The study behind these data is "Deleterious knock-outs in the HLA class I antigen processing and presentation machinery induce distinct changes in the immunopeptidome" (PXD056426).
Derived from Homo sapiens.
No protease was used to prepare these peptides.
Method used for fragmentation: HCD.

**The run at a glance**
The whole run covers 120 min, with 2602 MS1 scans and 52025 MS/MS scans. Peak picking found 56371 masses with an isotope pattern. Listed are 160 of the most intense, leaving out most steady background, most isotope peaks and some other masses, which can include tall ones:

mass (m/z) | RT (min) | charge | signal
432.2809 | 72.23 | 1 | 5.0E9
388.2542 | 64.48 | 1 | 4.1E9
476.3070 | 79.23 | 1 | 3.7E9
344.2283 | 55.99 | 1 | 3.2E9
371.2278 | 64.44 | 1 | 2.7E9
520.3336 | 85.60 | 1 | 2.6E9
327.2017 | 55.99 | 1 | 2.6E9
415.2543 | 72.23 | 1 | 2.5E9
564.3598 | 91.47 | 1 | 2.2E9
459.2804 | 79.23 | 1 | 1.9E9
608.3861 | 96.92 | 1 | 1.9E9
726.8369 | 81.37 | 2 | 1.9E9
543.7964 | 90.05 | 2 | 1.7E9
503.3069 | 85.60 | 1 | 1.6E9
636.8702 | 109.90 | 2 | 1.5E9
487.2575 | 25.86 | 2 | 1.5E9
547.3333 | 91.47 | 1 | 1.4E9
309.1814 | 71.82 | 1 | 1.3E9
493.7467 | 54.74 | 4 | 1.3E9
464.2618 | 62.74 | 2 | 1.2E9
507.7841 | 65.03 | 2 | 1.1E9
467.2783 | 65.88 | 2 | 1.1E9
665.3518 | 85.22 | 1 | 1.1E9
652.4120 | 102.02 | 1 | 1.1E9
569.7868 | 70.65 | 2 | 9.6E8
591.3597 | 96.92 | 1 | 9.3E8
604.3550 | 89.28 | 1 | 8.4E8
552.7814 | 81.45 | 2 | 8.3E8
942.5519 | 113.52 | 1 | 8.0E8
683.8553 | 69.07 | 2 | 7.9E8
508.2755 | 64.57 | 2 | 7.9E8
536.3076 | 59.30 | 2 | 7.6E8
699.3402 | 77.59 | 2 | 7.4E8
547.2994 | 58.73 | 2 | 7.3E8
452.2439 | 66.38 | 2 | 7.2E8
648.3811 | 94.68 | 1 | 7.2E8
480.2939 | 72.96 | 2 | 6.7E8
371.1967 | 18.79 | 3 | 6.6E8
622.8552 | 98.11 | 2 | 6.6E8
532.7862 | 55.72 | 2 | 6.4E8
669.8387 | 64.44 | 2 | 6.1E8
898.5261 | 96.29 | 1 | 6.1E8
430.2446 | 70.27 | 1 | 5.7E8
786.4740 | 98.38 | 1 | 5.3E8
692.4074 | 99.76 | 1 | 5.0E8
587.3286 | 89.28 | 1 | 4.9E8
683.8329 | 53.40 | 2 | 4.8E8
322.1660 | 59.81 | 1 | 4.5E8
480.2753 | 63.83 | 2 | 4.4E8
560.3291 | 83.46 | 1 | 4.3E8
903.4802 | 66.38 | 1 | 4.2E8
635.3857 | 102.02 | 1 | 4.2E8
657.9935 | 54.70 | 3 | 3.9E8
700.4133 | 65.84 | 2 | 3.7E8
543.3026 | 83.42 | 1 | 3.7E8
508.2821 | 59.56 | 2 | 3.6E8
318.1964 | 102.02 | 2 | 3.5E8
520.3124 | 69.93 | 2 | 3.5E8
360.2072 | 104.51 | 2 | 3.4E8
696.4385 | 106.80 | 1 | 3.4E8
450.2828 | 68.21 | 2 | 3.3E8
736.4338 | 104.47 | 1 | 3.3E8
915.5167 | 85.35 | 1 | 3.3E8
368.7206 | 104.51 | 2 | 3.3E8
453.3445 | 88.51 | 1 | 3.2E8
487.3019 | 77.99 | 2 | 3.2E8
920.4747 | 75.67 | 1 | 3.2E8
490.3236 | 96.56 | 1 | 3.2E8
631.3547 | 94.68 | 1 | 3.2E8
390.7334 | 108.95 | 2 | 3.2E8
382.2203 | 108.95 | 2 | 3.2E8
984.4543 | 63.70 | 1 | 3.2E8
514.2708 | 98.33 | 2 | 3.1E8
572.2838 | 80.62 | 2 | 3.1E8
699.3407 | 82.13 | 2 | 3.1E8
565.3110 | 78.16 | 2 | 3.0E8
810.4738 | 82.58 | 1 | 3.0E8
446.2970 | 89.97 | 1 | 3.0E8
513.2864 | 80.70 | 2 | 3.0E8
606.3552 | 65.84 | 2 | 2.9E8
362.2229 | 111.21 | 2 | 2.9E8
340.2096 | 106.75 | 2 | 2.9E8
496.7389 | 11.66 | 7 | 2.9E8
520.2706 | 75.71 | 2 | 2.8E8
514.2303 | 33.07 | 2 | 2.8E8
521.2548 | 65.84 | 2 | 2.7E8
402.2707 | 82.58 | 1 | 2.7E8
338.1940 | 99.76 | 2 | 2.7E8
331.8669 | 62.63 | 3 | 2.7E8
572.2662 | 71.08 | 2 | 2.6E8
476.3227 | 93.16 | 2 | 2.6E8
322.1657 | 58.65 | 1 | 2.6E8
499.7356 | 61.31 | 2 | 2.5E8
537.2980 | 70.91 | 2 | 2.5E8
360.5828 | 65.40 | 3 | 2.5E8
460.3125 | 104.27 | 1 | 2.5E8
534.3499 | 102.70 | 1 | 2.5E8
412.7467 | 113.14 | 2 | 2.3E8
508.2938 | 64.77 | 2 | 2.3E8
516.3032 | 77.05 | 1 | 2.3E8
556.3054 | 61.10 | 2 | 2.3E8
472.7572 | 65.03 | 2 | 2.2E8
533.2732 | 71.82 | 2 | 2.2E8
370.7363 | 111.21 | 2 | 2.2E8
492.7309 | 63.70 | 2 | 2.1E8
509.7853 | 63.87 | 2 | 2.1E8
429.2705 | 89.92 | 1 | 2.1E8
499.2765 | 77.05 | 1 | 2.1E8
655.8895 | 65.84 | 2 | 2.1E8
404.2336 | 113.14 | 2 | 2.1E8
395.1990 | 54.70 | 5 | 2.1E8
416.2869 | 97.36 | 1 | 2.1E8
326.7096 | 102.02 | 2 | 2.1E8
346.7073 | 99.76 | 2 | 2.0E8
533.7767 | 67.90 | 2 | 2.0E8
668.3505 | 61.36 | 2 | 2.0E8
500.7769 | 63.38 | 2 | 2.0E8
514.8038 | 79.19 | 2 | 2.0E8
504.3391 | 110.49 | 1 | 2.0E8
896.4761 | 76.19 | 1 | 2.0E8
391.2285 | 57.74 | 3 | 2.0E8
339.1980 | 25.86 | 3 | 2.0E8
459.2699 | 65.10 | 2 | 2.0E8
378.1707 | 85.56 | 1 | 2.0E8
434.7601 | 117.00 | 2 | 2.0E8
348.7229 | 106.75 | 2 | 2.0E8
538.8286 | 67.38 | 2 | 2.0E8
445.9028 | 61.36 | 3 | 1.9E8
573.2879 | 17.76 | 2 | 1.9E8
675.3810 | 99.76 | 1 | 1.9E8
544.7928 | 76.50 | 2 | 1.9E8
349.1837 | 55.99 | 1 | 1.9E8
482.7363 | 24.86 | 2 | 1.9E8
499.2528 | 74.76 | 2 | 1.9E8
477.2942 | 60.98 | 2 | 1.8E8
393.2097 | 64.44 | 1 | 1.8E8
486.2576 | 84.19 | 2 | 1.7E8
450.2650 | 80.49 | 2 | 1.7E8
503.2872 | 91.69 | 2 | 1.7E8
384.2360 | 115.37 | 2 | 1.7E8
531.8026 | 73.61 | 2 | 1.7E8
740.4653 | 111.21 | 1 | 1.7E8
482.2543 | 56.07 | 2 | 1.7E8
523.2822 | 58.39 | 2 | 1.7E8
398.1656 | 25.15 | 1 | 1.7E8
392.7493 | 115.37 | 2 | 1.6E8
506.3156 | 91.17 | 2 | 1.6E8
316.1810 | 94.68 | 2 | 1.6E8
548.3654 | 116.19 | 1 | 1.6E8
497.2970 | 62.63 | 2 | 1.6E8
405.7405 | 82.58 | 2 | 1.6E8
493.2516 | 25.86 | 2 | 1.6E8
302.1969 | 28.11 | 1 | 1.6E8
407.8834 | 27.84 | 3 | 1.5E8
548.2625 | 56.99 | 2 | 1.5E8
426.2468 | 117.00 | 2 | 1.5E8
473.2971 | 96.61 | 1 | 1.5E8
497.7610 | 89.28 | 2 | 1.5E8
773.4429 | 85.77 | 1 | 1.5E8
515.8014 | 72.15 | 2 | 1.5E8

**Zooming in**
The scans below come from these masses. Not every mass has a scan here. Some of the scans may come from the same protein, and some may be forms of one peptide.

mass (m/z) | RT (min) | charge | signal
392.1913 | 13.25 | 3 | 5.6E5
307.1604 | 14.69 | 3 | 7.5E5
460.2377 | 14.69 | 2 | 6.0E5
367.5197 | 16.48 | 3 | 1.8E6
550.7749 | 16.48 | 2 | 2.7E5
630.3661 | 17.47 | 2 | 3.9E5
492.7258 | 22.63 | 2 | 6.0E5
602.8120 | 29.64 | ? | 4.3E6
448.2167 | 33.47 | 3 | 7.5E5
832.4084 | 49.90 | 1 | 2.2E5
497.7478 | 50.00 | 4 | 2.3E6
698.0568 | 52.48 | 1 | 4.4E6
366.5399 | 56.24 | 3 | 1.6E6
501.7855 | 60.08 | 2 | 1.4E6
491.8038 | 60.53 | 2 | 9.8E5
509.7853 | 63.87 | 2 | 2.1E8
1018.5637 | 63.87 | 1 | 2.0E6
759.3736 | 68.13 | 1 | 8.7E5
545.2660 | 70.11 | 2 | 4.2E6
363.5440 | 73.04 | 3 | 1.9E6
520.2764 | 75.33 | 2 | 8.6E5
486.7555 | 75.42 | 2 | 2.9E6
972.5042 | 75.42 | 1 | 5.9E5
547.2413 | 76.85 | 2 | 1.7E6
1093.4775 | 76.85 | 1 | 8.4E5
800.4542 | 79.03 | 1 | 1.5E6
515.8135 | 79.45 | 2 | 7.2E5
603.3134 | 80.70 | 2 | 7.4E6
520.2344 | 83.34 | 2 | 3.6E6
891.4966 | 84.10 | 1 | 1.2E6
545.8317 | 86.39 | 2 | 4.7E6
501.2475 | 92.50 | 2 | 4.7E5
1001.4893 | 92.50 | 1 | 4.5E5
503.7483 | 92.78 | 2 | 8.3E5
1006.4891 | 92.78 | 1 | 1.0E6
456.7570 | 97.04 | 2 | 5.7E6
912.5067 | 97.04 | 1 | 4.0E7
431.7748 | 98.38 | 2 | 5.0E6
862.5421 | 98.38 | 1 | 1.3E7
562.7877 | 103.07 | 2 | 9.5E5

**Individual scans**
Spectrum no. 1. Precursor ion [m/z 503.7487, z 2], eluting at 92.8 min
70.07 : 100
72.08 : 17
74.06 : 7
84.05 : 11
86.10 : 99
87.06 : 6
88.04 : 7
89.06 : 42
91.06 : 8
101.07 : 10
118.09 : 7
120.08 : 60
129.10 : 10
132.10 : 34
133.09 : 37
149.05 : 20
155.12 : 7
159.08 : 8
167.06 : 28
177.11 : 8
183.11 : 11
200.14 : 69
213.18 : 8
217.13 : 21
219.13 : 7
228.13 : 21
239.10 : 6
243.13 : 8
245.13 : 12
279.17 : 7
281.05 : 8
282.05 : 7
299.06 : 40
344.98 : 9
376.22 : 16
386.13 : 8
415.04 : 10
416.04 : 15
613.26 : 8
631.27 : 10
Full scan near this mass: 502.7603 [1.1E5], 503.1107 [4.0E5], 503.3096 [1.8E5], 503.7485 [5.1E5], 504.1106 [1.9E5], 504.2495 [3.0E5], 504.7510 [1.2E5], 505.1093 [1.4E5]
Best candidate: NISDSNPFL
ID confidence: secure, 99%
Other possibilities: none
From: Ataxin-10 (ATXN10, Q9UBB4)
Ions assigned:
70.07  Imm-P
86.10  Imm-L/I
87.06  a1
88.04  Imm-D
120.08  Imm-F
132.10  y1
200.14  a2
217.13  int PF-28
228.13  b2
245.13  int PF
279.17  y2
376.22  y3
613.26  b6-18
631.27  b6

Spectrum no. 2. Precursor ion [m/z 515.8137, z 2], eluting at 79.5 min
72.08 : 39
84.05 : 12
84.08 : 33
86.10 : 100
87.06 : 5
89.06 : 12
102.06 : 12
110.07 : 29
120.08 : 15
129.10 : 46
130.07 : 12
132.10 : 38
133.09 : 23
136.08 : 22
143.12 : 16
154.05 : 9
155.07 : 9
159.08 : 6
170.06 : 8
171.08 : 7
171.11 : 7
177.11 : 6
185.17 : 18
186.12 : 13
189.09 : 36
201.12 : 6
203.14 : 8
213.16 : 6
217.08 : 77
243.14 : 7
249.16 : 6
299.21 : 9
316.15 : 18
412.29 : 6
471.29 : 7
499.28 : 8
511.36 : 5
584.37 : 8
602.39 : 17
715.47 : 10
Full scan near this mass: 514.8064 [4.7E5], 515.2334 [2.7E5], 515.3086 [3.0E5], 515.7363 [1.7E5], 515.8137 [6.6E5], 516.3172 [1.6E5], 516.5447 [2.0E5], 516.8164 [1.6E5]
Best candidate: SEVIGKITAL
ID confidence: secure, 99%
Other possibilities: none
From: Centromere/kinetochore protein zw10 homolog (ZW10, O43264)
Ions assigned:
72.08  Imm-V
84.05  Imm-E-18
84.08  Imm-K-17
86.10  Imm-L/I
102.06  Imm-E
132.10  y1
143.12  int IG-28
171.11  int IG
185.17  int VI-28
186.12  int GK
189.09  a2
203.14  y2
213.16  int VI
217.08  b2
299.21  int IGK
316.15  b3
412.29  int IGKI
584.37  y6-18
602.39  y6
715.47  y7

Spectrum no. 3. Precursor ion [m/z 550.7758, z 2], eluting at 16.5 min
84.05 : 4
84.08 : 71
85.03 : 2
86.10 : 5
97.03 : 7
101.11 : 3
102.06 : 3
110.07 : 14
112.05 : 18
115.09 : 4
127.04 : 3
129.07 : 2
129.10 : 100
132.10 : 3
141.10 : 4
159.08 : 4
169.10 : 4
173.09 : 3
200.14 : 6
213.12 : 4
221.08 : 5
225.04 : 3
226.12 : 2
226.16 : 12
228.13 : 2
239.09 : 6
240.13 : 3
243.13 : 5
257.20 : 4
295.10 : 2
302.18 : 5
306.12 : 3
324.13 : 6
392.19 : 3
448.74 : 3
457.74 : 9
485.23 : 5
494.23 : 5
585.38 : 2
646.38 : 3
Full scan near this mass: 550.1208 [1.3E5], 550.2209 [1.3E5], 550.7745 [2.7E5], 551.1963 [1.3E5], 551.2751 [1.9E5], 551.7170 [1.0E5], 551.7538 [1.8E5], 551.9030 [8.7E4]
Best candidate: GEHMKKEEL
ID confidence: probable, 95%
Other possibilities: none
From: HSPB1-associated protein 1 (HSPBAP1, Q96EW2)
Ions assigned:
84.05  Imm-E-18
84.08  Imm-K-17
86.10  Imm-L/I
101.11  Imm-K
102.06  Imm-E
110.07  Imm-H
132.10  y1
159.08  a2
243.13  y2-18
306.12  b3-18
324.13  b3
448.74  y7-18^2
457.74  y7^2
485.23  b8^2
646.38  y5

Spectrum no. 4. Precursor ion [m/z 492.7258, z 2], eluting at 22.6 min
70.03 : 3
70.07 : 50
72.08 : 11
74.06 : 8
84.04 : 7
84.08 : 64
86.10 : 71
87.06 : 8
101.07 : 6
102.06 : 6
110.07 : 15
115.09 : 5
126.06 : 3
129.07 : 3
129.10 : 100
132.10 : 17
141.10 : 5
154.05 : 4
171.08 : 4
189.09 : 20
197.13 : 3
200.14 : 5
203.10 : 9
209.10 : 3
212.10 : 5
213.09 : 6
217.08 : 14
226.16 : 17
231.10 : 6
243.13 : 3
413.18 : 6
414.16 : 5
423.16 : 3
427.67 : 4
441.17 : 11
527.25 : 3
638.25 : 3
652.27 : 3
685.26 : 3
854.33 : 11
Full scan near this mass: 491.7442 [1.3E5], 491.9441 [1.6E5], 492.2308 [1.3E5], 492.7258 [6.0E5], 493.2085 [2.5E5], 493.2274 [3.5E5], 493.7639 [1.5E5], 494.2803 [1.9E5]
Best candidate: SESHPNSNL
ID confidence: secure, 99%
Other possibilities: none
From: AP-2 complex subunit beta (AP2B1, P63010)
Ions assigned:
70.07  Imm-P
84.04  Imm-E-18
86.10  Imm-L/I
87.06  Imm-N
102.06  Imm-E
110.07  Imm-H
132.10  y1
189.09  a2
217.08  b2
413.18  a4
423.16  b4-18
441.17  b4
527.25  y5-17
652.27  b6

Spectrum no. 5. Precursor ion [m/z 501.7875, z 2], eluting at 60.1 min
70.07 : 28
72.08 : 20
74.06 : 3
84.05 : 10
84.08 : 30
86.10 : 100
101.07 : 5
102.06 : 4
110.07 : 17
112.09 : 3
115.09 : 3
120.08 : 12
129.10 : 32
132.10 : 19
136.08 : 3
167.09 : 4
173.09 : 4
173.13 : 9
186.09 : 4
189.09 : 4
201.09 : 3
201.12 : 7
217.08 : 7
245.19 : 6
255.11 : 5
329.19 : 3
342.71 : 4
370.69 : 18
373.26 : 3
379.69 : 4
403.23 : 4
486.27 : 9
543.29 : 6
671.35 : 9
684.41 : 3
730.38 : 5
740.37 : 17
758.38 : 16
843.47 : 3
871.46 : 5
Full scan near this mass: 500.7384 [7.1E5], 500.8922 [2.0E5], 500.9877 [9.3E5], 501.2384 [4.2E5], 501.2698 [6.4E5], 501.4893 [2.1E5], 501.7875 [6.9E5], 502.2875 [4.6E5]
Best candidate: RETVGQSLL
ID confidence: uncertain, 55%
Other possibilities: KEERQSLL, outside chance, 35%
Different peptides fit this precursor.
From: Synaptotagmin-like protein 4 (SYTL4, Q96C24), if the peptide is right
Ions assigned, assuming the first:
72.08  Imm-V
74.06  Imm-T
84.05  Imm-E-18
86.10  Imm-L/I
101.07  Imm-Q
102.06  Imm-E
112.09  Imm-R-17
132.10  y1
173.13  int TV-28
186.09  int GQ
201.12  int TV
245.19  y2
370.69  b7-18^2
379.69  b7^2
486.27  b4
543.29  b5
671.35  b6
730.38  a7
740.37  b7-18
758.38  b7
843.47  a8
871.46  b8

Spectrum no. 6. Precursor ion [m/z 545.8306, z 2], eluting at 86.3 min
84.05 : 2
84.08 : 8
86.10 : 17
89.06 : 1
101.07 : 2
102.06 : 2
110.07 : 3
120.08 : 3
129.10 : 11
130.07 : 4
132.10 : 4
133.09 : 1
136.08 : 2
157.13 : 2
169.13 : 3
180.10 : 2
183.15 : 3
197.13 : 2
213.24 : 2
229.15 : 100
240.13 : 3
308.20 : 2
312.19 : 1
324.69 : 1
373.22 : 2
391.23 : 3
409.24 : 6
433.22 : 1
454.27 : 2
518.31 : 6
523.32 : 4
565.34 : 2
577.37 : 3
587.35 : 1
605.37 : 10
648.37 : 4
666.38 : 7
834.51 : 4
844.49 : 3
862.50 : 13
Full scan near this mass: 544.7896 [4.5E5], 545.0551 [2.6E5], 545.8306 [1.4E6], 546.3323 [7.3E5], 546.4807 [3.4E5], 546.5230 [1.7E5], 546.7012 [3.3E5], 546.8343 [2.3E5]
Best candidate: KEPPLTPVPL
ID confidence: probable, 90%
Other possibilities: none
From: DNA polymerase alpha catalytic subunit (POLA1, P09884)
Ions assigned:
84.05  Imm-E-18
84.08  Imm-K-17
86.10  Imm-L/I
102.06  Imm-E
132.10  y1
169.13  int PV-28
197.13  int PV
229.15  y2
240.13  b2-18
308.20  int PPL
312.19  int PLT
324.69  b6-18^2
373.22  b7-18^2
409.24  int PPLT
565.34  b5
605.37  int PPLTPV
648.37  b6-18
666.38  b6
834.51  a8
844.49  b8-18
862.50  b8

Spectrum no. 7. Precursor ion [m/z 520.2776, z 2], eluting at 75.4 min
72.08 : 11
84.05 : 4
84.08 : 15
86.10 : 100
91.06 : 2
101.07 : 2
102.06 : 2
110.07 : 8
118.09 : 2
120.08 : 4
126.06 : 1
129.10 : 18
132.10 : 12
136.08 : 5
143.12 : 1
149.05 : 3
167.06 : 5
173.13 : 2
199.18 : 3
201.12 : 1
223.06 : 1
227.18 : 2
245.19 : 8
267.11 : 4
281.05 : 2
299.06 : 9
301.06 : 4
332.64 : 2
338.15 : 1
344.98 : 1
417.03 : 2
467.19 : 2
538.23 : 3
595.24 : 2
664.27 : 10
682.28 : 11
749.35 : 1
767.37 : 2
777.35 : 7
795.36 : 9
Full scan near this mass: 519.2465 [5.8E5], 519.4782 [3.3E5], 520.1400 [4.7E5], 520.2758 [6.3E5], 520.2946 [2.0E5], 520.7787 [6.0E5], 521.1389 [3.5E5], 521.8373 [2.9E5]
Best candidate: HEAEAGSLLL
ID confidence: secure, 99%
Other possibilities: none
From: NBAS subunit of NRZ tethering complex (NBAS, A2RRP1)
Ions assigned:
84.05  Imm-E-18
86.10  Imm-L/I
102.06  Imm-E
110.07  Imm-H
132.10  y1
173.13  int SL-28
201.12  int SL
227.18  y2-18
245.19  y2
267.11  b2
332.64  b7-18^2
338.15  b3
467.19  b4
538.23  b5
595.24  b6
664.27  b7-18
682.28  b7
767.37  a8
777.35  b8-18
795.36  b8

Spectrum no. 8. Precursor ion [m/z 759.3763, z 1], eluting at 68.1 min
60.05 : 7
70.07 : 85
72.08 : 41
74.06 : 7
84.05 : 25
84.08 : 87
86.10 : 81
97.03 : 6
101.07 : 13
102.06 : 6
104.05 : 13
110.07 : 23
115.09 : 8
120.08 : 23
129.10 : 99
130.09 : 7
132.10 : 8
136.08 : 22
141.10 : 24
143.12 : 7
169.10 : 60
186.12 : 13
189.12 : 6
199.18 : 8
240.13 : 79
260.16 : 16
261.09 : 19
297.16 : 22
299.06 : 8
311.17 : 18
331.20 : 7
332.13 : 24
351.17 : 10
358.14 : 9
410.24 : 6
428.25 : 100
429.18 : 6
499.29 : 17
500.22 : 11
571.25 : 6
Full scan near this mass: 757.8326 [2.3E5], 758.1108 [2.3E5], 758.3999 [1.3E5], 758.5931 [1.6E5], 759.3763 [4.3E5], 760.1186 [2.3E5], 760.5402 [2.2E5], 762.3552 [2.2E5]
Best candidate: MEAPAAGL
ID confidence: secure, 99%
Other possibilities: none
From: Dolichyl-diphosphooligosaccharide--protein glycosyltransferase subunit 1 (RPN1, P04843)
Ions assigned:
70.07  Imm-P
84.05  Imm-E-18
86.10  Imm-L/I
102.06  Imm-E
104.05  Imm-M
132.10  y1
189.12  y2
240.13  int APA
260.16  y3
261.09  b2
297.16  int PAAG
311.17  int APAA
331.20  y4
332.13  b3
428.25  y5
429.18  b4
499.29  y6
500.22  b5
571.25  b6

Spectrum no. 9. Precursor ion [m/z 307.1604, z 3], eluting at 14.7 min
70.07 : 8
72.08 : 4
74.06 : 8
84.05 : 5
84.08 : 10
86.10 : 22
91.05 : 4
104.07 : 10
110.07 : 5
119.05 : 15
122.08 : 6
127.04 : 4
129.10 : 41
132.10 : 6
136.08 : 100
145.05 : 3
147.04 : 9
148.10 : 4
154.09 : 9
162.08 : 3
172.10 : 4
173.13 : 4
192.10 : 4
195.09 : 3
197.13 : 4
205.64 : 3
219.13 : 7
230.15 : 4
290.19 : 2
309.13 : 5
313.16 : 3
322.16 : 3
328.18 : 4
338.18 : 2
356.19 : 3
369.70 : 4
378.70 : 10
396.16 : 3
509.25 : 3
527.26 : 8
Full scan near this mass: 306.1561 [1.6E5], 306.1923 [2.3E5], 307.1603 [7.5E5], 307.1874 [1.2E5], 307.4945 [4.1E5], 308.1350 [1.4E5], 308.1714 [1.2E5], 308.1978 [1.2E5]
Best candidate: YTKNGHSL
ID confidence: secure, 98%
Other possibilities: none
From: Ran-binding protein 9 (RANBP9, Q96S59) (or a close relative)
Ions assigned:
74.06  Imm-T
84.08  Imm-K-17
86.10  Imm-L/I
110.07  Imm-H
132.10  y1
136.08  Imm-Y
195.09  int GH
219.13  y2
230.15  int TK
309.13  int NGH
328.18  y6^2
338.18  y3-18
356.19  y3
369.70  y7-18^2
378.70  y7^2
396.16  int NGHS
509.25  y5-18
527.26  y5

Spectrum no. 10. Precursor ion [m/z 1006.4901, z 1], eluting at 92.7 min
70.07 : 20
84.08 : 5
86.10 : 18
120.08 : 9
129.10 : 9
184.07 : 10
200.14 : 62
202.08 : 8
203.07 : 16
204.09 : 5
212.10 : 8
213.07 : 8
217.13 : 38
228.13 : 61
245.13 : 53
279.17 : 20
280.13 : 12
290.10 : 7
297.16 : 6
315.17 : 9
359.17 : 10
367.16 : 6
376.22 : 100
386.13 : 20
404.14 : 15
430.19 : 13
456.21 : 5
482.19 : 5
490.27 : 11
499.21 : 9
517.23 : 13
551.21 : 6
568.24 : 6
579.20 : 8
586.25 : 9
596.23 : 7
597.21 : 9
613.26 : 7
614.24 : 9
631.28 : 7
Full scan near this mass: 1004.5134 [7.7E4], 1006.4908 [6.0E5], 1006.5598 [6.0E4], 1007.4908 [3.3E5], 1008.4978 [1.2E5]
The same neutral mass as scan 1, at another charge and at about the same time. The peaks in common include that scan's b2, b6, y2 and y3.
Best candidate: NISDSNPFL
ID confidence: secure, 99%
Other possibilities: none
From: Ataxin-10 (ATXN10, Q9UBB4)
Ions assigned:
70.07  Imm-P
86.10  Imm-L/I
120.08  Imm-F
184.07  int SN-18
200.14  a2
202.08  int SN
203.07  int SD
212.10  int NP
217.13  int PF-28
228.13  b2
245.13  int PF
279.17  y2
290.10  int SDS
315.17  b3
359.17  int NPF
376.22  y3
404.14  int SDSN
430.19  b4
490.27  y4
499.21  b5-18
517.23  b5
613.26  b6-18
614.24  b6-17
631.28  b6

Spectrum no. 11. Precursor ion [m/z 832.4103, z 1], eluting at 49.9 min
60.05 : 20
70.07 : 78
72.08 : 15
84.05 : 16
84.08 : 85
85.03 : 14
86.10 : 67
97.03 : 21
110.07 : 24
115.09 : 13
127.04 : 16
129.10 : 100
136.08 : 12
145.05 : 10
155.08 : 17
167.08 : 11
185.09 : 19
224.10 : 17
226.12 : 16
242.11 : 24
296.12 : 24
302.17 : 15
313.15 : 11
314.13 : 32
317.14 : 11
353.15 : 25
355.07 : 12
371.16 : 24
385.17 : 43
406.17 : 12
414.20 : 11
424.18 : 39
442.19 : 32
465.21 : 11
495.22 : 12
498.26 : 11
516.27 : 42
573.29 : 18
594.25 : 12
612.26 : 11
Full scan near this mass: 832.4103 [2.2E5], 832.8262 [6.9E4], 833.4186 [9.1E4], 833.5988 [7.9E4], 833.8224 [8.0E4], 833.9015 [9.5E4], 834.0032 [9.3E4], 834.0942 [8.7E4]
Best candidate: STAGPSEAL
ID confidence: probable, 90%
Other possibilities: none
From: Nucleolar complex protein 2 homolog (NOC2L, Q9Y3T9)
Ions assigned:
60.05  a1
70.07  Imm-P
84.05  Imm-E-18
86.10  Imm-L/I
224.10  int GPS-18
226.12  int AGP
242.11  int GPS
296.12  int PSE-18
313.15  int AGPS
314.13  int PSE
317.14  b4
371.16  int GPSE
385.17  int PSEA
414.20  b5
498.26  y5-18
516.27  y5
573.29  y6
612.26  b7-18

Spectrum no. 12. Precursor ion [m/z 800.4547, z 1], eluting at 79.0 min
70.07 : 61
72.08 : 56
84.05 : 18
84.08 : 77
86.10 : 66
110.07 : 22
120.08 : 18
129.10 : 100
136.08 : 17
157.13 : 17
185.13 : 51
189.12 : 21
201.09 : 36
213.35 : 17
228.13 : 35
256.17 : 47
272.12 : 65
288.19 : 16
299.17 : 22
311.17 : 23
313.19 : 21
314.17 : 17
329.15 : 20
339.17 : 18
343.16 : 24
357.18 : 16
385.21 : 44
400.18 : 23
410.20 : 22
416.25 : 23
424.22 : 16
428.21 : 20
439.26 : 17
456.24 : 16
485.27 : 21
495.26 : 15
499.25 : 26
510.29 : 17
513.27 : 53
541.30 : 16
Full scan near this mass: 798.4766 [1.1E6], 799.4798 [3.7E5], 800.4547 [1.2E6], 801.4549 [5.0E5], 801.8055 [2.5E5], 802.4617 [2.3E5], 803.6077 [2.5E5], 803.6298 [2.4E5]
Best candidate: ALAEAGVGL
ID confidence: uncertain, 50%
Other possibilities: ALAEAGVAV, uncertain, 45%
Different peptides fit this precursor.
From: Triokinase/FMN cyclase (TKFC, Q3LXA3), if the peptide is right
Ions assigned, assuming the first:
72.08  Imm-V
84.05  Imm-E-18
86.10  Imm-L/I
157.13  a2
185.13  b2
189.12  y2
228.13  int AGV
256.17  b3
272.12  int AEA
288.19  y3
314.17  int LAE
329.15  int AEAG
357.18  int EAGV
385.21  b4
416.25  y5
456.24  b5
485.27  a6
495.26  b6-18
513.27  b6

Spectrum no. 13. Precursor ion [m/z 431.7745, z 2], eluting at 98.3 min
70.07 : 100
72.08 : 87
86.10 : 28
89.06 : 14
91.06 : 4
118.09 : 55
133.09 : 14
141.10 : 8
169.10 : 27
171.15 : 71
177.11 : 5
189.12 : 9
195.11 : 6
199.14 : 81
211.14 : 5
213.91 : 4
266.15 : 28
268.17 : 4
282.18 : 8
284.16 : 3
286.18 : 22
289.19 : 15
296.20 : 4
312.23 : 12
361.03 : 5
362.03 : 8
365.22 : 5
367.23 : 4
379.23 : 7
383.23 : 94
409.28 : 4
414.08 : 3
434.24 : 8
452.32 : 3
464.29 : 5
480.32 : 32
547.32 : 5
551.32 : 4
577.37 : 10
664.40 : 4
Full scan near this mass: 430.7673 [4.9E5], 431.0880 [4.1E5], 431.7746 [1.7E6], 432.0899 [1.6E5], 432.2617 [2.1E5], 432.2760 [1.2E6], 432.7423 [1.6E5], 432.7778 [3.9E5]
Best candidate: VVLPAPPAV
ID confidence: secure, 99%
Other possibilities: none
From: Ran-binding protein 9 (RANBP9, Q96S59)
Ions assigned:
70.07  Imm-P
72.08  Imm-V
86.10  Imm-L/I
118.09  y1
141.10  int PA-28
169.10  int PA
171.15  a2
189.12  y2
195.11  int PP
199.14  b2
211.14  int LP
266.15  int PAP
268.17  y3-18
282.18  int LPA
286.18  y3
312.23  b3
365.22  y4-18
379.23  int LPAP
383.23  y4
409.28  b4
434.24  int PAPPA
452.32  a5
480.32  b5
551.32  y6
577.37  b6
664.40  y7

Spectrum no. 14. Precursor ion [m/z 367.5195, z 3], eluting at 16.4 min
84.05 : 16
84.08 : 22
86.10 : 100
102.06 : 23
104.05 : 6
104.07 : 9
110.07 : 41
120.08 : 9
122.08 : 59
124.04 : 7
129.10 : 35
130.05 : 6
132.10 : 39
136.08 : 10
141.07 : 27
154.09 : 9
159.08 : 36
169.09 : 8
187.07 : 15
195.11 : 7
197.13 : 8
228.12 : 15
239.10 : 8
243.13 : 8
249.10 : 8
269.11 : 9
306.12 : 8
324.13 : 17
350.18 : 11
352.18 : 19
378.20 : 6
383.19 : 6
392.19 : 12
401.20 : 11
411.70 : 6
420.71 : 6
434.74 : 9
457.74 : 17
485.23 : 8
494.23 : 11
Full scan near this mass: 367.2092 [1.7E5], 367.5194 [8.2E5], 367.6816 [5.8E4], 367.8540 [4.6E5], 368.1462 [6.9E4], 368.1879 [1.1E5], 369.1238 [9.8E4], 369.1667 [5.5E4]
The same neutral mass as scan 3, at another charge and at about the same time. Recurring here: scan 3's b3, b8^2, y1 and y7^2.
Best candidate: GEHMKKEEL
ID confidence: secure, 98%
Other possibilities: none
From: HSPB1-associated protein 1 (HSPBAP1, Q96EW2)
Ions assigned:
84.05  Imm-E-18
84.08  Imm-K-17
86.10  Imm-L/I
102.06  Imm-E
104.05  Imm-M
110.07  Imm-H
132.10  y1
159.08  a2
187.07  b2
243.13  y2-18
269.11  int HM
306.12  b3-18
324.13  b3
411.70  b7-18^2
420.71  b7^2
457.74  y7^2
485.23  b8^2

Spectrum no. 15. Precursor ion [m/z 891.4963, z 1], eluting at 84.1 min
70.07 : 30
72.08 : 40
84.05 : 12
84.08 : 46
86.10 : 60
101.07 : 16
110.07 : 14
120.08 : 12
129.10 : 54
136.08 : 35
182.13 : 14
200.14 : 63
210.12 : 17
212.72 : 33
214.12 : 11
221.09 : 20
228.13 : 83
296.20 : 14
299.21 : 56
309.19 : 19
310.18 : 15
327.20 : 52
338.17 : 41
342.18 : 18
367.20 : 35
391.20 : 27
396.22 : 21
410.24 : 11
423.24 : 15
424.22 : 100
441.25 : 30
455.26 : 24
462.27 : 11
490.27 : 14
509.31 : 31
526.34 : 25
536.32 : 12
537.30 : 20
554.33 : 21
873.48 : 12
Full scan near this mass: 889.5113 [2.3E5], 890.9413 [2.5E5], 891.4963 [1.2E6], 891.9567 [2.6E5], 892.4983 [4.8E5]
Best candidate: QVVGGIYGV
ID confidence: secure, 99%
Other possibilities: none
From: Elongation factor 2 (EEF2, P13639)
Ions assigned:
72.08  Imm-V
84.05  Imm-Q-17
86.10  Imm-L/I
101.07  a1
136.08  Imm-Y
200.14  a2
214.12  int VGG
221.09  int YG
228.13  b2
299.21  a3
327.20  b3
338.17  y3
367.20  b4-17
391.20  int GGIY
423.24  b5-18
424.22  b5-17
441.25  b5
526.34  a6
536.32  b6-18
537.30  b6-17
554.33  b6
873.48  parent-18

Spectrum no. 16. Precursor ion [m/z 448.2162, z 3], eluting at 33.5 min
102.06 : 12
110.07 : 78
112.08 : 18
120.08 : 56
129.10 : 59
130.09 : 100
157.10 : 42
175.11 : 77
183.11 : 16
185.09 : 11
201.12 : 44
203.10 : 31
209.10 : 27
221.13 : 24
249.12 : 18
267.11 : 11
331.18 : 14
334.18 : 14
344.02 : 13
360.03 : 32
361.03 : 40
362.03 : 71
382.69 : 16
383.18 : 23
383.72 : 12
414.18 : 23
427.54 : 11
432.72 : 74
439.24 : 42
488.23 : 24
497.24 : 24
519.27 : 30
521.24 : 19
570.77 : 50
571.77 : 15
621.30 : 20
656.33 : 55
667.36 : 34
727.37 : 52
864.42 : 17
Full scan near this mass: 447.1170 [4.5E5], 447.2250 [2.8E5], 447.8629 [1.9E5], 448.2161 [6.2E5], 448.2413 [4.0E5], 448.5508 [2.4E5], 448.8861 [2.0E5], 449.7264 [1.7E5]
Best candidate: TTFEHAHNMRV
ID confidence: secure, 99%
Other possibilities: none
From: Elongation factor 2 (EEF2, P13639)
Ions assigned:
102.06  Imm-E
110.07  Imm-H
120.08  Imm-F
175.11  a2
185.09  b2-18
203.10  b2
209.10  int HA
221.13  int TF-28
249.12  int TF
267.11  int EH
414.18  int FEH
432.72  y7^2
488.23  y8-18^2
497.24  y8^2
519.27  y4
570.77  y9^2
621.30  y10^2
656.33  y5
727.37  y6
864.42  y7

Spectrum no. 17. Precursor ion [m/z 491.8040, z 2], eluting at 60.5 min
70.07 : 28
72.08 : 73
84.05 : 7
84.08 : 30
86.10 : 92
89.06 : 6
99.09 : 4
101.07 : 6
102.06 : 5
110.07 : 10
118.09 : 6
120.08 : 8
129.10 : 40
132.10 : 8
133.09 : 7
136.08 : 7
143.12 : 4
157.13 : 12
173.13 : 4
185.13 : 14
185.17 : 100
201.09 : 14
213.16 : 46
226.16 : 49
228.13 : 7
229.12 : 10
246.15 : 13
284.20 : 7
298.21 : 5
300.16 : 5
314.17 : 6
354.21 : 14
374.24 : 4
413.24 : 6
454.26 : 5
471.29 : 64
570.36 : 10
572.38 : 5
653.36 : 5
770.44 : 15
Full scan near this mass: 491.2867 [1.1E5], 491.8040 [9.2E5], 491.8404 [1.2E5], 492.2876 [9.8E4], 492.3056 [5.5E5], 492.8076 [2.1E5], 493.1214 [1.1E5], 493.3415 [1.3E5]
Best candidate: VLAEVPKQV
ID confidence: secure, 99%
Other possibilities: none
From: Copine-7 (CPNE7, Q9UBL6)
Ions assigned:
70.07  Imm-P
72.08  Imm-V
84.05  Imm-E-18
84.08  Imm-K-17
86.10  Imm-L/I
101.07  Imm-Q
102.06  Imm-E
118.09  y1
157.13  int LA-28
185.13  int LA
185.17  a2
201.09  int AE
213.16  b2
226.16  int PK
228.13  y2-18
229.12  y2-17
246.15  y2
284.20  b3
300.16  int AEV
314.17  int LAE
354.21  int PKQ
374.24  y3
413.24  b4
454.26  y4-17
471.29  y4
570.36  y5
770.44  y7

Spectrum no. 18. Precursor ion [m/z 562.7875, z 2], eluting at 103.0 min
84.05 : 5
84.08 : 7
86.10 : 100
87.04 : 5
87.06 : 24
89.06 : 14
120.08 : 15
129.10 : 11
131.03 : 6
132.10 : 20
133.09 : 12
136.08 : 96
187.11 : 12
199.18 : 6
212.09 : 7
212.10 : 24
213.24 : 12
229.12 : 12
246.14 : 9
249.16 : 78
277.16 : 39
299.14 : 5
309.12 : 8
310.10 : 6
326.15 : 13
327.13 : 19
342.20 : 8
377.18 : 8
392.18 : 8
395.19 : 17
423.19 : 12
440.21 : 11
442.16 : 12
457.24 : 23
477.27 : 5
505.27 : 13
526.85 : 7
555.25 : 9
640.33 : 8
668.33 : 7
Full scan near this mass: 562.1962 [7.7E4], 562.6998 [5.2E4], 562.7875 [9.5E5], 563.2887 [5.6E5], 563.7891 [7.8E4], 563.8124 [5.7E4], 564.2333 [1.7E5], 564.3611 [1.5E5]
Best candidate: YLLDYPNNL
ID confidence: secure, 99%
Other possibilities: none
From: Ankyrin repeat domain-containing protein 17 (ANKRD17, O75179)
Ions assigned:
86.10  Imm-L/I
87.06  Imm-N
132.10  y1
136.08  Imm-Y
212.10  int PN
229.12  y2-17
246.14  y2
249.16  a2
277.16  b2
326.15  int PNN
342.20  int LLD
392.18  int LDY
440.21  y4-17
457.24  y4
477.27  a4
505.27  b4
640.33  a5
668.33  b5

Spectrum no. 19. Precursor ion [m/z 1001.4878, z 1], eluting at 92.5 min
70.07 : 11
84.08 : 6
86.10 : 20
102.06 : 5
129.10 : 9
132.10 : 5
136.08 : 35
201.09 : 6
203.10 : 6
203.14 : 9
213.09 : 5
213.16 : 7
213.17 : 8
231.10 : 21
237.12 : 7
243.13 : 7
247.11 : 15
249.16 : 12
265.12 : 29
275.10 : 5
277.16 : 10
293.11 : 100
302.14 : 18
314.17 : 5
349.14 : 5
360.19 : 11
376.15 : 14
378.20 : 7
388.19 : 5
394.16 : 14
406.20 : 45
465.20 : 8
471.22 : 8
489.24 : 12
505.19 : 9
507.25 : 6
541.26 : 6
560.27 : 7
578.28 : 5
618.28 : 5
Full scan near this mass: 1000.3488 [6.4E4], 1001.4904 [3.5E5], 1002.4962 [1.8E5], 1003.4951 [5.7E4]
Best candidate: TYEALYEL
ID confidence: probable, 90%
Other possibilities: YELYTEAL, outside chance, 5%
Different peptides fit this precursor.
Ions assigned, assuming the first:
86.10  Imm-L/I
102.06  Imm-E
132.10  y1
136.08  Imm-Y
237.12  a2
243.13  y2-18
265.12  b2
314.17  int EAL
394.16  b3
406.20  y3-18
465.20  b4
560.27  b5-18
578.28  b5

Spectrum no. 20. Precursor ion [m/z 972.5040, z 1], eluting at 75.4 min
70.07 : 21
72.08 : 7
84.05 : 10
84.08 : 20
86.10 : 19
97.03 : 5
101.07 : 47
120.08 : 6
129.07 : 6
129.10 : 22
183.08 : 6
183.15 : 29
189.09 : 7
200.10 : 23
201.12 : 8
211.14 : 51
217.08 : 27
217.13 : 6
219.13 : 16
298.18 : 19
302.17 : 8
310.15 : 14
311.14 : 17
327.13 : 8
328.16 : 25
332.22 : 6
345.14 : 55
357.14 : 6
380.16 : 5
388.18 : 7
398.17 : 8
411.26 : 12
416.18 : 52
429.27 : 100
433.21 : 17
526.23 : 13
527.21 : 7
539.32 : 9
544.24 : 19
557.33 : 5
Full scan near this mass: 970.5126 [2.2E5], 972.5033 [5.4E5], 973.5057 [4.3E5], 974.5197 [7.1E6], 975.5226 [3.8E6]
Best candidate: SEQAQPLSL
ID confidence: secure, 99%
Other possibilities: none
From: Transcription factor 7-like 1 (TCF7L1, Q9HCS4)
Ions assigned:
70.07  Imm-P
84.05  Imm-E-18
86.10  Imm-L/I
101.07  Imm-Q
183.15  int PL-28
189.09  a2
200.10  int QA
201.12  y2-18
211.14  int PL
217.08  b2
219.13  y2
298.18  int PLS
328.16  int QAQ
332.22  y3
345.14  b3
388.18  a4
398.17  b4-18
411.26  y4-18
416.18  b4
429.27  y4
526.23  b5-18
527.21  b5-17
539.32  y5-18
544.24  b5
557.33  y5

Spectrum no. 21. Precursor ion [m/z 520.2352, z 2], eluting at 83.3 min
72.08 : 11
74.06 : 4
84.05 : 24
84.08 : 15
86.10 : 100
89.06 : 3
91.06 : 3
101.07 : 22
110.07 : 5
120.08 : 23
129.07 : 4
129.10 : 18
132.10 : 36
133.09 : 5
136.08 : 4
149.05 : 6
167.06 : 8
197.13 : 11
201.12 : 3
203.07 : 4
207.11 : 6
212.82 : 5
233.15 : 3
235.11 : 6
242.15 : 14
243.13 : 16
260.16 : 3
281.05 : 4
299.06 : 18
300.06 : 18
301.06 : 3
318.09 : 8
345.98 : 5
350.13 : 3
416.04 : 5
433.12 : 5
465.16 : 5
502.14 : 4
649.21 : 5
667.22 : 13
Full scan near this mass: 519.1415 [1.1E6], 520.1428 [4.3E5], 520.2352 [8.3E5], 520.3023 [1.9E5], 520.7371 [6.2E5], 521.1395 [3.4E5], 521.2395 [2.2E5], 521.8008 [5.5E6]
Best candidate: FSDDSDLQL
ID confidence: probable, 95%
Other possibilities: none
From: Importin subunit alpha-7 (KPNA6, O60684)
Ions assigned:
84.05  Imm-Q-17
86.10  Imm-L/I
101.07  Imm-Q
120.08  Imm-F
132.10  y1
203.07  int SD
207.11  a2
235.11  b2
242.15  y2-18
243.13  y2-17
260.16  y2
318.09  int SDD
350.13  b3
433.12  int DDSD
465.16  b4
649.21  b6-18
667.22  b6

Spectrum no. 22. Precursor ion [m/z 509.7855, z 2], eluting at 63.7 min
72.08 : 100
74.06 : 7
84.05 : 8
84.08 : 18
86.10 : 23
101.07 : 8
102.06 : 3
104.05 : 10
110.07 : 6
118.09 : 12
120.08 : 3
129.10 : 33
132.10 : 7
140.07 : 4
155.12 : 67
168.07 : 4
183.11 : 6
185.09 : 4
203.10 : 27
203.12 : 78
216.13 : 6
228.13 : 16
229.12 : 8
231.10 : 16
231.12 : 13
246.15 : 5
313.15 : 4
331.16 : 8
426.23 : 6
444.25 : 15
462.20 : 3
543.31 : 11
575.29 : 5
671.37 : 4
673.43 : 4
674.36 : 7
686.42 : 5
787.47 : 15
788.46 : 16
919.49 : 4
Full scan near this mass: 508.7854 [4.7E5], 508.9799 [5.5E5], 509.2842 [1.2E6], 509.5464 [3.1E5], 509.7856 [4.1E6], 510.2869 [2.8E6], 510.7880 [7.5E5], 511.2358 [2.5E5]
Best candidate: VMDSKIVQV
ID confidence: secure, 99%
Other possibilities: none
From: Importin subunit alpha-7 (KPNA6, O60684) (or a close relative)
Ions assigned:
72.08  Imm-V
84.05  Imm-Q-17
84.08  Imm-K-17
86.10  Imm-L/I
101.07  Imm-Q
104.05  Imm-M
118.09  y1
203.12  a2
216.13  int SK
228.13  y2-18
229.12  y2-17
231.12  b2
246.15  y2
313.15  int DSK-18
331.16  int DSK
444.25  int DSKI
462.20  int MDSK
673.43  y6
674.36  b6
788.46  y7
919.49  y8

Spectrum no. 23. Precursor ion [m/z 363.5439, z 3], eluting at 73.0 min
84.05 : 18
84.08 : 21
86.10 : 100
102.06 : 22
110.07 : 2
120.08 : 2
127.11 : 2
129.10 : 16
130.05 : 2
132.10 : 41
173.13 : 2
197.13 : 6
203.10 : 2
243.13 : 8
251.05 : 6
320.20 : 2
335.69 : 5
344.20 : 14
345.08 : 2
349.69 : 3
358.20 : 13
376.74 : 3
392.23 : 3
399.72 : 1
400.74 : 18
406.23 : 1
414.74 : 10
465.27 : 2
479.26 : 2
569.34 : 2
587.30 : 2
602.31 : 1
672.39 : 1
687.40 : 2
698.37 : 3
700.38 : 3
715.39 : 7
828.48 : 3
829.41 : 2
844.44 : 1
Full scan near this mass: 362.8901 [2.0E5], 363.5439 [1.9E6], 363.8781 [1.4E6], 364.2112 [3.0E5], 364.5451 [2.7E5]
Best candidate: KMDRALLEL
ID confidence: secure, 98%
Other possibilities: none
From: Elongation factor 2 (EEF2, P13639)
Ions assigned:
84.05  Imm-E-18
84.08  Imm-K-17
86.10  Imm-L/I
102.06  Imm-E
132.10  y1
243.13  y2-18
349.69  b6-17^2
358.20  b6^2
406.23  b7-17^2
414.74  b7^2
479.26  b8^2
602.31  b5
687.40  a6
715.39  b6
828.48  b7

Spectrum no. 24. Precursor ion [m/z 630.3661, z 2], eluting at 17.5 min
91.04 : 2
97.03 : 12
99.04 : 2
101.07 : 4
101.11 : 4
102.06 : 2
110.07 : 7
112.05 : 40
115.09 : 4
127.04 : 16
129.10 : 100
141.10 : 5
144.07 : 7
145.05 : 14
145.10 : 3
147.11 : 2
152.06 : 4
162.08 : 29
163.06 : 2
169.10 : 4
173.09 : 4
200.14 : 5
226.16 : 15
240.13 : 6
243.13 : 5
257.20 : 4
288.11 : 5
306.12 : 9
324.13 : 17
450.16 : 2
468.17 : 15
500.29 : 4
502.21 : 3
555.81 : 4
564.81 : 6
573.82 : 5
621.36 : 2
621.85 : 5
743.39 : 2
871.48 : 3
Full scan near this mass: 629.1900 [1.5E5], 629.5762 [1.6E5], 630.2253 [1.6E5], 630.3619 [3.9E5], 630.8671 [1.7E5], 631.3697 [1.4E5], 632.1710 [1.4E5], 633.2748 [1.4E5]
Best candidate: KEEDLKKKEL
ID confidence: probable, 90%
Other possibilities: none
From: Translation initiation factor eIF2B subunit gamma (EIF2B3, Q9NR50)
Ions assigned:
101.11  a1
102.06  Imm-E
240.13  b2-18
243.13  y2-18
500.29  b8^2
502.21  b4
555.81  b9-18^2
564.81  b9^2
621.36  parent-18^2
621.85  parent-17^2
743.39  b6
871.48  b7

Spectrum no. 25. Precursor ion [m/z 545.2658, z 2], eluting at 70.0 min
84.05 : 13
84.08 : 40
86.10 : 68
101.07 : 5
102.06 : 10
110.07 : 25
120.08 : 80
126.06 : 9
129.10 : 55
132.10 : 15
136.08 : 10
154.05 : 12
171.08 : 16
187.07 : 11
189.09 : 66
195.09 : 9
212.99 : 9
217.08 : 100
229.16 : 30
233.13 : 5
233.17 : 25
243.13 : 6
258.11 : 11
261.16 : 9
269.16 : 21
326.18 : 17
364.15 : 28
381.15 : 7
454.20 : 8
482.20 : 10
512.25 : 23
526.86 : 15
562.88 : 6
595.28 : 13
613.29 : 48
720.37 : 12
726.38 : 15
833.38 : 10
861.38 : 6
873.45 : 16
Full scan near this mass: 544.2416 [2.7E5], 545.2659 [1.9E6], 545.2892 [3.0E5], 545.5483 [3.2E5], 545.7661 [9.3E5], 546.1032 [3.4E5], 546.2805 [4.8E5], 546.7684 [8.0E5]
Best candidate: SEFLTGEGHL
ID confidence: secure, 99%
Other possibilities: none
From: Protein zyg-11 homolog B (ZYG11B, Q9C0D3)
Ions assigned:
84.05  Imm-E-18
86.10  Imm-L/I
102.06  Imm-E
110.07  Imm-H
120.08  Imm-F
132.10  y1
187.07  int GE
189.09  a2
195.09  int GH
217.08  b2
233.17  int FL-28
261.16  int FL
269.16  y2
326.18  y3
364.15  b3
381.15  int GEGH
512.25  y5
595.28  y6-18
613.29  y6
726.38  y7
873.45  y8

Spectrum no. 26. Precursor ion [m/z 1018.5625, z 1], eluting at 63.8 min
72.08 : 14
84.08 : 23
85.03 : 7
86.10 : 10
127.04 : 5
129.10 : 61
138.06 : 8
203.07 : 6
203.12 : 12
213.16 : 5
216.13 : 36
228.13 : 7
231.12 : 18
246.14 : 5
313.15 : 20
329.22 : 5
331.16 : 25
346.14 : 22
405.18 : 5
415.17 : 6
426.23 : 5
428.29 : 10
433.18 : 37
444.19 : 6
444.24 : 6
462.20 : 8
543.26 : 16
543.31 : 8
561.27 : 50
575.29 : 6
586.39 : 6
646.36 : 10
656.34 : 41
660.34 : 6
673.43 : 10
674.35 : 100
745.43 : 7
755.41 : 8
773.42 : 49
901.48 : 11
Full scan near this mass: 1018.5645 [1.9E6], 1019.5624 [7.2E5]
The same neutral mass as scan 22, at another charge and at about the same time. The peaks in common include scan 22's b2, b6, y2 and y6.
Best candidate: VMDSKIVQV
ID confidence: secure, 99%
Other possibilities: none
From: Importin subunit alpha-7 (KPNA6, O60684) (or a close relative)
Ions assigned:
72.08  Imm-V
84.08  Imm-K-17
86.10  Imm-L/I
203.07  int DS
203.12  a2
213.16  int IV
216.13  int SK
228.13  y2-18
231.12  b2
246.14  y2
313.15  int DSK-18
329.22  int SKI
331.16  int DSK
346.14  b3
405.18  a4
415.17  b4-18
428.29  int SKIV
433.18  b4
444.24  int DSKI
462.20  int MDSK
543.26  b5-18
561.27  b5
586.39  y5
646.36  a6
656.34  b6-18
673.43  y6
674.35  b6
745.43  a7
755.41  b7-18
773.42  b7
901.48  b8

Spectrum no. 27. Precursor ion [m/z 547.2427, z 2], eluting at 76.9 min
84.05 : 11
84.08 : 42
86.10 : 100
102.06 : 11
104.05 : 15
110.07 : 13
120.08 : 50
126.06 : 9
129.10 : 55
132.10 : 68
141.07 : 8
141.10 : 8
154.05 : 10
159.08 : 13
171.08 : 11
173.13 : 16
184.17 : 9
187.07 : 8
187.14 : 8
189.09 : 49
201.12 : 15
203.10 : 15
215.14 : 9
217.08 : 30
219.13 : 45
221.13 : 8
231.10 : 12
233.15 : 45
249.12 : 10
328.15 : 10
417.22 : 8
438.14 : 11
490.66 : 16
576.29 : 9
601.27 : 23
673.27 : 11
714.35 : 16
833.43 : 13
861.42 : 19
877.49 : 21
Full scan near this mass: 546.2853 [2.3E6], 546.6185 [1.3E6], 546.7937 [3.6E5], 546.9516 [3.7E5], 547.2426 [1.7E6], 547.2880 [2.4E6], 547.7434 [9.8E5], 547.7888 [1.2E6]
Best candidate: TEDPTEMASL
ID confidence: probable, 90%
Other possibilities: none
From: Protein FAM174C (FAM174C, Q9BVV8)
Ions assigned:
84.05  Imm-E-18
86.10  Imm-L/I
102.06  Imm-E
104.05  Imm-M
132.10  y1
201.12  y2-18
203.10  a2
219.13  y2
231.10  b2
328.15  int PTE
673.27  b6
Probably mixed in: SENNRIFTL [z=2] - b2 217.08, y2 233.15, b5 601.27, b6 714.35, b7 861.42, y7 877.49

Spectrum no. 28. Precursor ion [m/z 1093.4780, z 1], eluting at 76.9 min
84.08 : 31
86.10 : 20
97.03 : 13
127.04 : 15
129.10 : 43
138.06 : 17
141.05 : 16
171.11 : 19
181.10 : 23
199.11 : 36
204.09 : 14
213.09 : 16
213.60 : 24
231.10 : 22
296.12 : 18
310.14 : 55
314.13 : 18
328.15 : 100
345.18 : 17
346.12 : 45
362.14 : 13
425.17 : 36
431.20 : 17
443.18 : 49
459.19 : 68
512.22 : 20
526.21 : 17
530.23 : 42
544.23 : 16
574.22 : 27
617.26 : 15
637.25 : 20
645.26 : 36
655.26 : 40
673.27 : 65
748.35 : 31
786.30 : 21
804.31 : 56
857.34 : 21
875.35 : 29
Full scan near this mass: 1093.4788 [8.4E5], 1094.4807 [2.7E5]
Best candidate: TEDPTEMASL
ID confidence: secure, 99%
Other possibilities: none
From: Protein FAM174C (FAM174C, Q9BVV8)
Ions assigned:
86.10  Imm-L/I
231.10  b2
296.12  int DPT-18
310.14  int PTE-18
314.13  int DPT
328.15  int PTE
346.12  b3
362.14  int TEM
443.18  b4
459.19  int PTEM
526.21  b5-18
530.23  int PTEMA
544.23  b5
617.26  int PTEMAS
655.26  b6-18
673.27  b6
748.35  y7
786.30  b7-18
804.31  b7
857.34  b8-18
875.35  b8

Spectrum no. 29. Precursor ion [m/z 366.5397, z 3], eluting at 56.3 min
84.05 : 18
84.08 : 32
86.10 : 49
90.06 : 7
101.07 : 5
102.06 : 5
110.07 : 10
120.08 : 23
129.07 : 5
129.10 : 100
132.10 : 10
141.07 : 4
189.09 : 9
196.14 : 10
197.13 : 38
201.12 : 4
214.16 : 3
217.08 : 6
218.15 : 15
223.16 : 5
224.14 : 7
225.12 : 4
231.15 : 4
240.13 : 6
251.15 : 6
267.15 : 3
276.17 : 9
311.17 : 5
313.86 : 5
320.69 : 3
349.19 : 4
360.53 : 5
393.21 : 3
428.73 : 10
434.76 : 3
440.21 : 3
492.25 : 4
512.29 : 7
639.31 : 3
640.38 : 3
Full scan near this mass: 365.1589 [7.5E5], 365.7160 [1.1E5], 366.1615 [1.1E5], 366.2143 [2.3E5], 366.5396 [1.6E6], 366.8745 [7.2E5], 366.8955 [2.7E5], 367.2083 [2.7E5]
Best candidate: QLSEKFFKA
ID confidence: secure, 99%
Other possibilities: none
From: DNA topoisomerase 2-beta (TOP2B, Q02880)
Ions assigned:
84.05  Imm-E-18
84.08  Imm-K-17
86.10  Imm-L/I
90.06  y1
101.07  a1
102.06  Imm-E
120.08  Imm-F
201.12  y2-17
214.16  a2
218.15  y2
224.14  b2-18
225.12  b2-17
311.17  b3-18
320.69  y5^2
360.53  parent-18^3
428.73  y7^2
440.21  b4-18
492.25  int SEKF
512.29  y4
640.38  y5

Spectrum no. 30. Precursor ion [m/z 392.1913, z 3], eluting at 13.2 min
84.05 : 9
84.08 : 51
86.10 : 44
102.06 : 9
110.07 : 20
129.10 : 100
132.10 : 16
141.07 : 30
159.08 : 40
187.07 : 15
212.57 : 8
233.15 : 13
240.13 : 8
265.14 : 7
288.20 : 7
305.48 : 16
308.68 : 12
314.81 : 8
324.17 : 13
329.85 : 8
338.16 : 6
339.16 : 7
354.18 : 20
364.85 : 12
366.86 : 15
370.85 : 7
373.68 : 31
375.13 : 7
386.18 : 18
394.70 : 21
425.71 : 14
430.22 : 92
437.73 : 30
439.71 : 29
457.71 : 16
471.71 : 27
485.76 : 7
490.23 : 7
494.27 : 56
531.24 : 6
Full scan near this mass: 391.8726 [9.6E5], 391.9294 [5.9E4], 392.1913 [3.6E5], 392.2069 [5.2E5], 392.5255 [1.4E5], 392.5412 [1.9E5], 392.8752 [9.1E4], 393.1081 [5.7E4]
Best candidate: REKDM(ox)EHTL
ID confidence: probable, 90%
Other possibilities: none
From: Angiogenic factor with G patch and FHA domains 1 (AGGF1, Q8N302)
Ions assigned:
84.05  Imm-E-18
84.08  Imm-K-17
86.10  Imm-L/I
102.06  Imm-E
110.07  Imm-H
132.10  y1
233.15  y2
265.14  b4^2
370.85  parent-64^3
386.18  parent-18^3
471.71  b7^2

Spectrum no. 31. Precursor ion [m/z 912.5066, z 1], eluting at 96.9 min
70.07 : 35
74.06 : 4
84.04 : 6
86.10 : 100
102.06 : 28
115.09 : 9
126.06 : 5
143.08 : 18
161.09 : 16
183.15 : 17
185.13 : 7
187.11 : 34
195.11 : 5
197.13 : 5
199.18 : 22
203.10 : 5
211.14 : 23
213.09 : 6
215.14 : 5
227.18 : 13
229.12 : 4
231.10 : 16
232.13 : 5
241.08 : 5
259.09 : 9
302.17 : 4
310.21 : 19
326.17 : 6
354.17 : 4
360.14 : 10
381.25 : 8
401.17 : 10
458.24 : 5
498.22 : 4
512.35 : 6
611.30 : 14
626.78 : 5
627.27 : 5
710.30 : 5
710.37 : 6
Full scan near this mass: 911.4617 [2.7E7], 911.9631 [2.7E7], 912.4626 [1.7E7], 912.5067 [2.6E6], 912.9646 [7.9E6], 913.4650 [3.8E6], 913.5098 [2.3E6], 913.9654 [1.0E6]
Best candidate: VEGDPIVAL
ID confidence: probable, 90%
Other possibilities: none
From: Mediator of RNA polymerase II transcription subunit 16 (MED16, Q9Y2X0)
Ions assigned:
70.07  Imm-P
84.04  Imm-E-18
86.10  Imm-L/I
102.06  Imm-E
185.13  y2-18
229.12  b2
310.21  int PIV
326.17  int DPI
381.25  int PIVA
401.17  b4
498.22  b5
512.35  y5
611.30  b6
710.37  b7

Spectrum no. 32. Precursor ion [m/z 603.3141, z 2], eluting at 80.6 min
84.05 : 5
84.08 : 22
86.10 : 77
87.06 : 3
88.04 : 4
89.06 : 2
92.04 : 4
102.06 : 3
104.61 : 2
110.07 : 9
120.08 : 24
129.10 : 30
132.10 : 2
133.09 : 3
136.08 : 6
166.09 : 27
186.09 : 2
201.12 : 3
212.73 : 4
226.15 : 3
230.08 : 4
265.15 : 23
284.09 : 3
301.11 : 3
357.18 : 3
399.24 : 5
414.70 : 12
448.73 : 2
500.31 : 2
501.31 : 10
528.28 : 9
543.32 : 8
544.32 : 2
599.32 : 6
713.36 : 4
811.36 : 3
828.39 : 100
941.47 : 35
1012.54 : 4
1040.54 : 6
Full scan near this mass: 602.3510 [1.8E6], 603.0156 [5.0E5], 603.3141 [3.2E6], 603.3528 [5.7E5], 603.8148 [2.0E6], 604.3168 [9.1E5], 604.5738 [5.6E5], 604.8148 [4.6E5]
Best candidate: REIEANDIVF
ID confidence: secure, 99%
Other possibilities: none
From: Protein wntless homolog (WLS, Q5T9L3)
Ions assigned:
84.05  Imm-E-18
86.10  Imm-L/I
87.06  Imm-N
88.04  Imm-D
102.06  Imm-E
120.08  Imm-F
166.09  y1
186.09  int AN
230.08  int ND
265.15  y2
301.11  int AND
357.18  b6^2
399.24  b3
414.70  b7^2
528.28  b4
599.32  b5
713.36  b6
811.36  b7-17
828.39  b7
941.47  b8
1012.54  a9
1040.54  b9

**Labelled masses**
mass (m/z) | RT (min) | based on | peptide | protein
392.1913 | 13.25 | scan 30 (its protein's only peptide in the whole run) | REKDM(ox)EHTL | AGGF1 (rests on one peptide)
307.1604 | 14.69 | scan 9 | YTKNGHSL | RANBP9 (or a close relative)
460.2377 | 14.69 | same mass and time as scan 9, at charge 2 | YTKNGHSL | RANBP9 (or a close relative)
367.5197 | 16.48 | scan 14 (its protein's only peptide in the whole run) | GEHMKKEEL | HSPBAP1 (rests on one peptide)
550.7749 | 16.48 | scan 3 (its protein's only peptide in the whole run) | GEHMKKEEL | HSPBAP1 (rests on one peptide)
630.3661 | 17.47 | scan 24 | KEEDLKKKEL | EIF2B3
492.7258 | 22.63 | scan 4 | SESHPNSNL | AP2B1
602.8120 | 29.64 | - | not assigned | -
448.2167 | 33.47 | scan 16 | TTFEHAHNMRV | EEF2
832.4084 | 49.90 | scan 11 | STAGPSEAL | NOC2L
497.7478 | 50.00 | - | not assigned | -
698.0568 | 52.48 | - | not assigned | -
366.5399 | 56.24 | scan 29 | QLSEKFFKA | TOP2B
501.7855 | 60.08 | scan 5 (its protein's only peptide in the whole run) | RETVGQSLL (uncertain) | SYTL4, if the peptide is right (rests on one peptide)
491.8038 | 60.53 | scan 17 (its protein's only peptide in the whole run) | VLAEVPKQV | CPNE7 (rests on one peptide)
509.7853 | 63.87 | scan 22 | VMDSKIVQV | KPNA6 (or a close relative)
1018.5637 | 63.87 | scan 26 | VMDSKIVQV | KPNA6 (or a close relative)
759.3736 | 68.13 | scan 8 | MEAPAAGL | RPN1
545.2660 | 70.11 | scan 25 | SEFLTGEGHL | ZYG11B
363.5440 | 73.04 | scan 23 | KMDRALLEL | EEF2
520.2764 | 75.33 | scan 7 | HEAEAGSLLL | NBAS
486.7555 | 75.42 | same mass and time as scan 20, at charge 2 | SEQAQPLSL | TCF7L1
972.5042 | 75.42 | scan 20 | SEQAQPLSL | TCF7L1
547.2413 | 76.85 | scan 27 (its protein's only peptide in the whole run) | TEDPTEMASL | FAM174C (rests on one peptide)
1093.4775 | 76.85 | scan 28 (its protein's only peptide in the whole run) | TEDPTEMASL | FAM174C (rests on one peptide)
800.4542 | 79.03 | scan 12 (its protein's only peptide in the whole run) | ALAEAGVGL (uncertain) | TKFC, if the peptide is right (rests on one peptide)
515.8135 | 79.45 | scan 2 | SEVIGKITAL | ZW10
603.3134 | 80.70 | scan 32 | REIEANDIVF | WLS
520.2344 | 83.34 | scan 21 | FSDDSDLQL | KPNA6
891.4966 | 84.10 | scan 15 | QVVGGIYGV | EEF2
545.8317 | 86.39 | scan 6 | KEPPLTPVPL | POLA1
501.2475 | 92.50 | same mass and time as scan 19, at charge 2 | TYEALYEL | -
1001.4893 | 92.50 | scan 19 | TYEALYEL | -
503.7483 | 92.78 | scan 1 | NISDSNPFL | ATXN10
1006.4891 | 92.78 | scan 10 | NISDSNPFL | ATXN10
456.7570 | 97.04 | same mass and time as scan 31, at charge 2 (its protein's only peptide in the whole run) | VEGDPIVAL | MED16 (rests on one peptide)
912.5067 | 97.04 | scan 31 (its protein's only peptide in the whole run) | VEGDPIVAL | MED16 (rests on one peptide)
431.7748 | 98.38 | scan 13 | VVLPAPPAV | RANBP9
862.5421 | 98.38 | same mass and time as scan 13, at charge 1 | VVLPAPPAV | RANBP9
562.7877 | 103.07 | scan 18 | YLLDYPNNL | ANKRD17

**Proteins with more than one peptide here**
- Scans 9 and 13: 2 peptides of Ran-binding protein 9 (RANBP9, Q96S59). These scans cover residues 33-41 and 294-301 of its 729 residues. 1 of the peptides could also come from a close relative.
- Scans 15, 16 and 23: 3 peptides of Elongation factor 2 (EEF2, P13639). These scans cover residues 159-167, 486-496 and 754-762 of its 858 residues.
- Scans 21, 22 and 26: 2 peptides of Importin subunit alpha-7 (KPNA6, O60684). These scans cover residues 90-98 and 432-440 of its 536 residues. 1 of the peptides could also come from a close relative.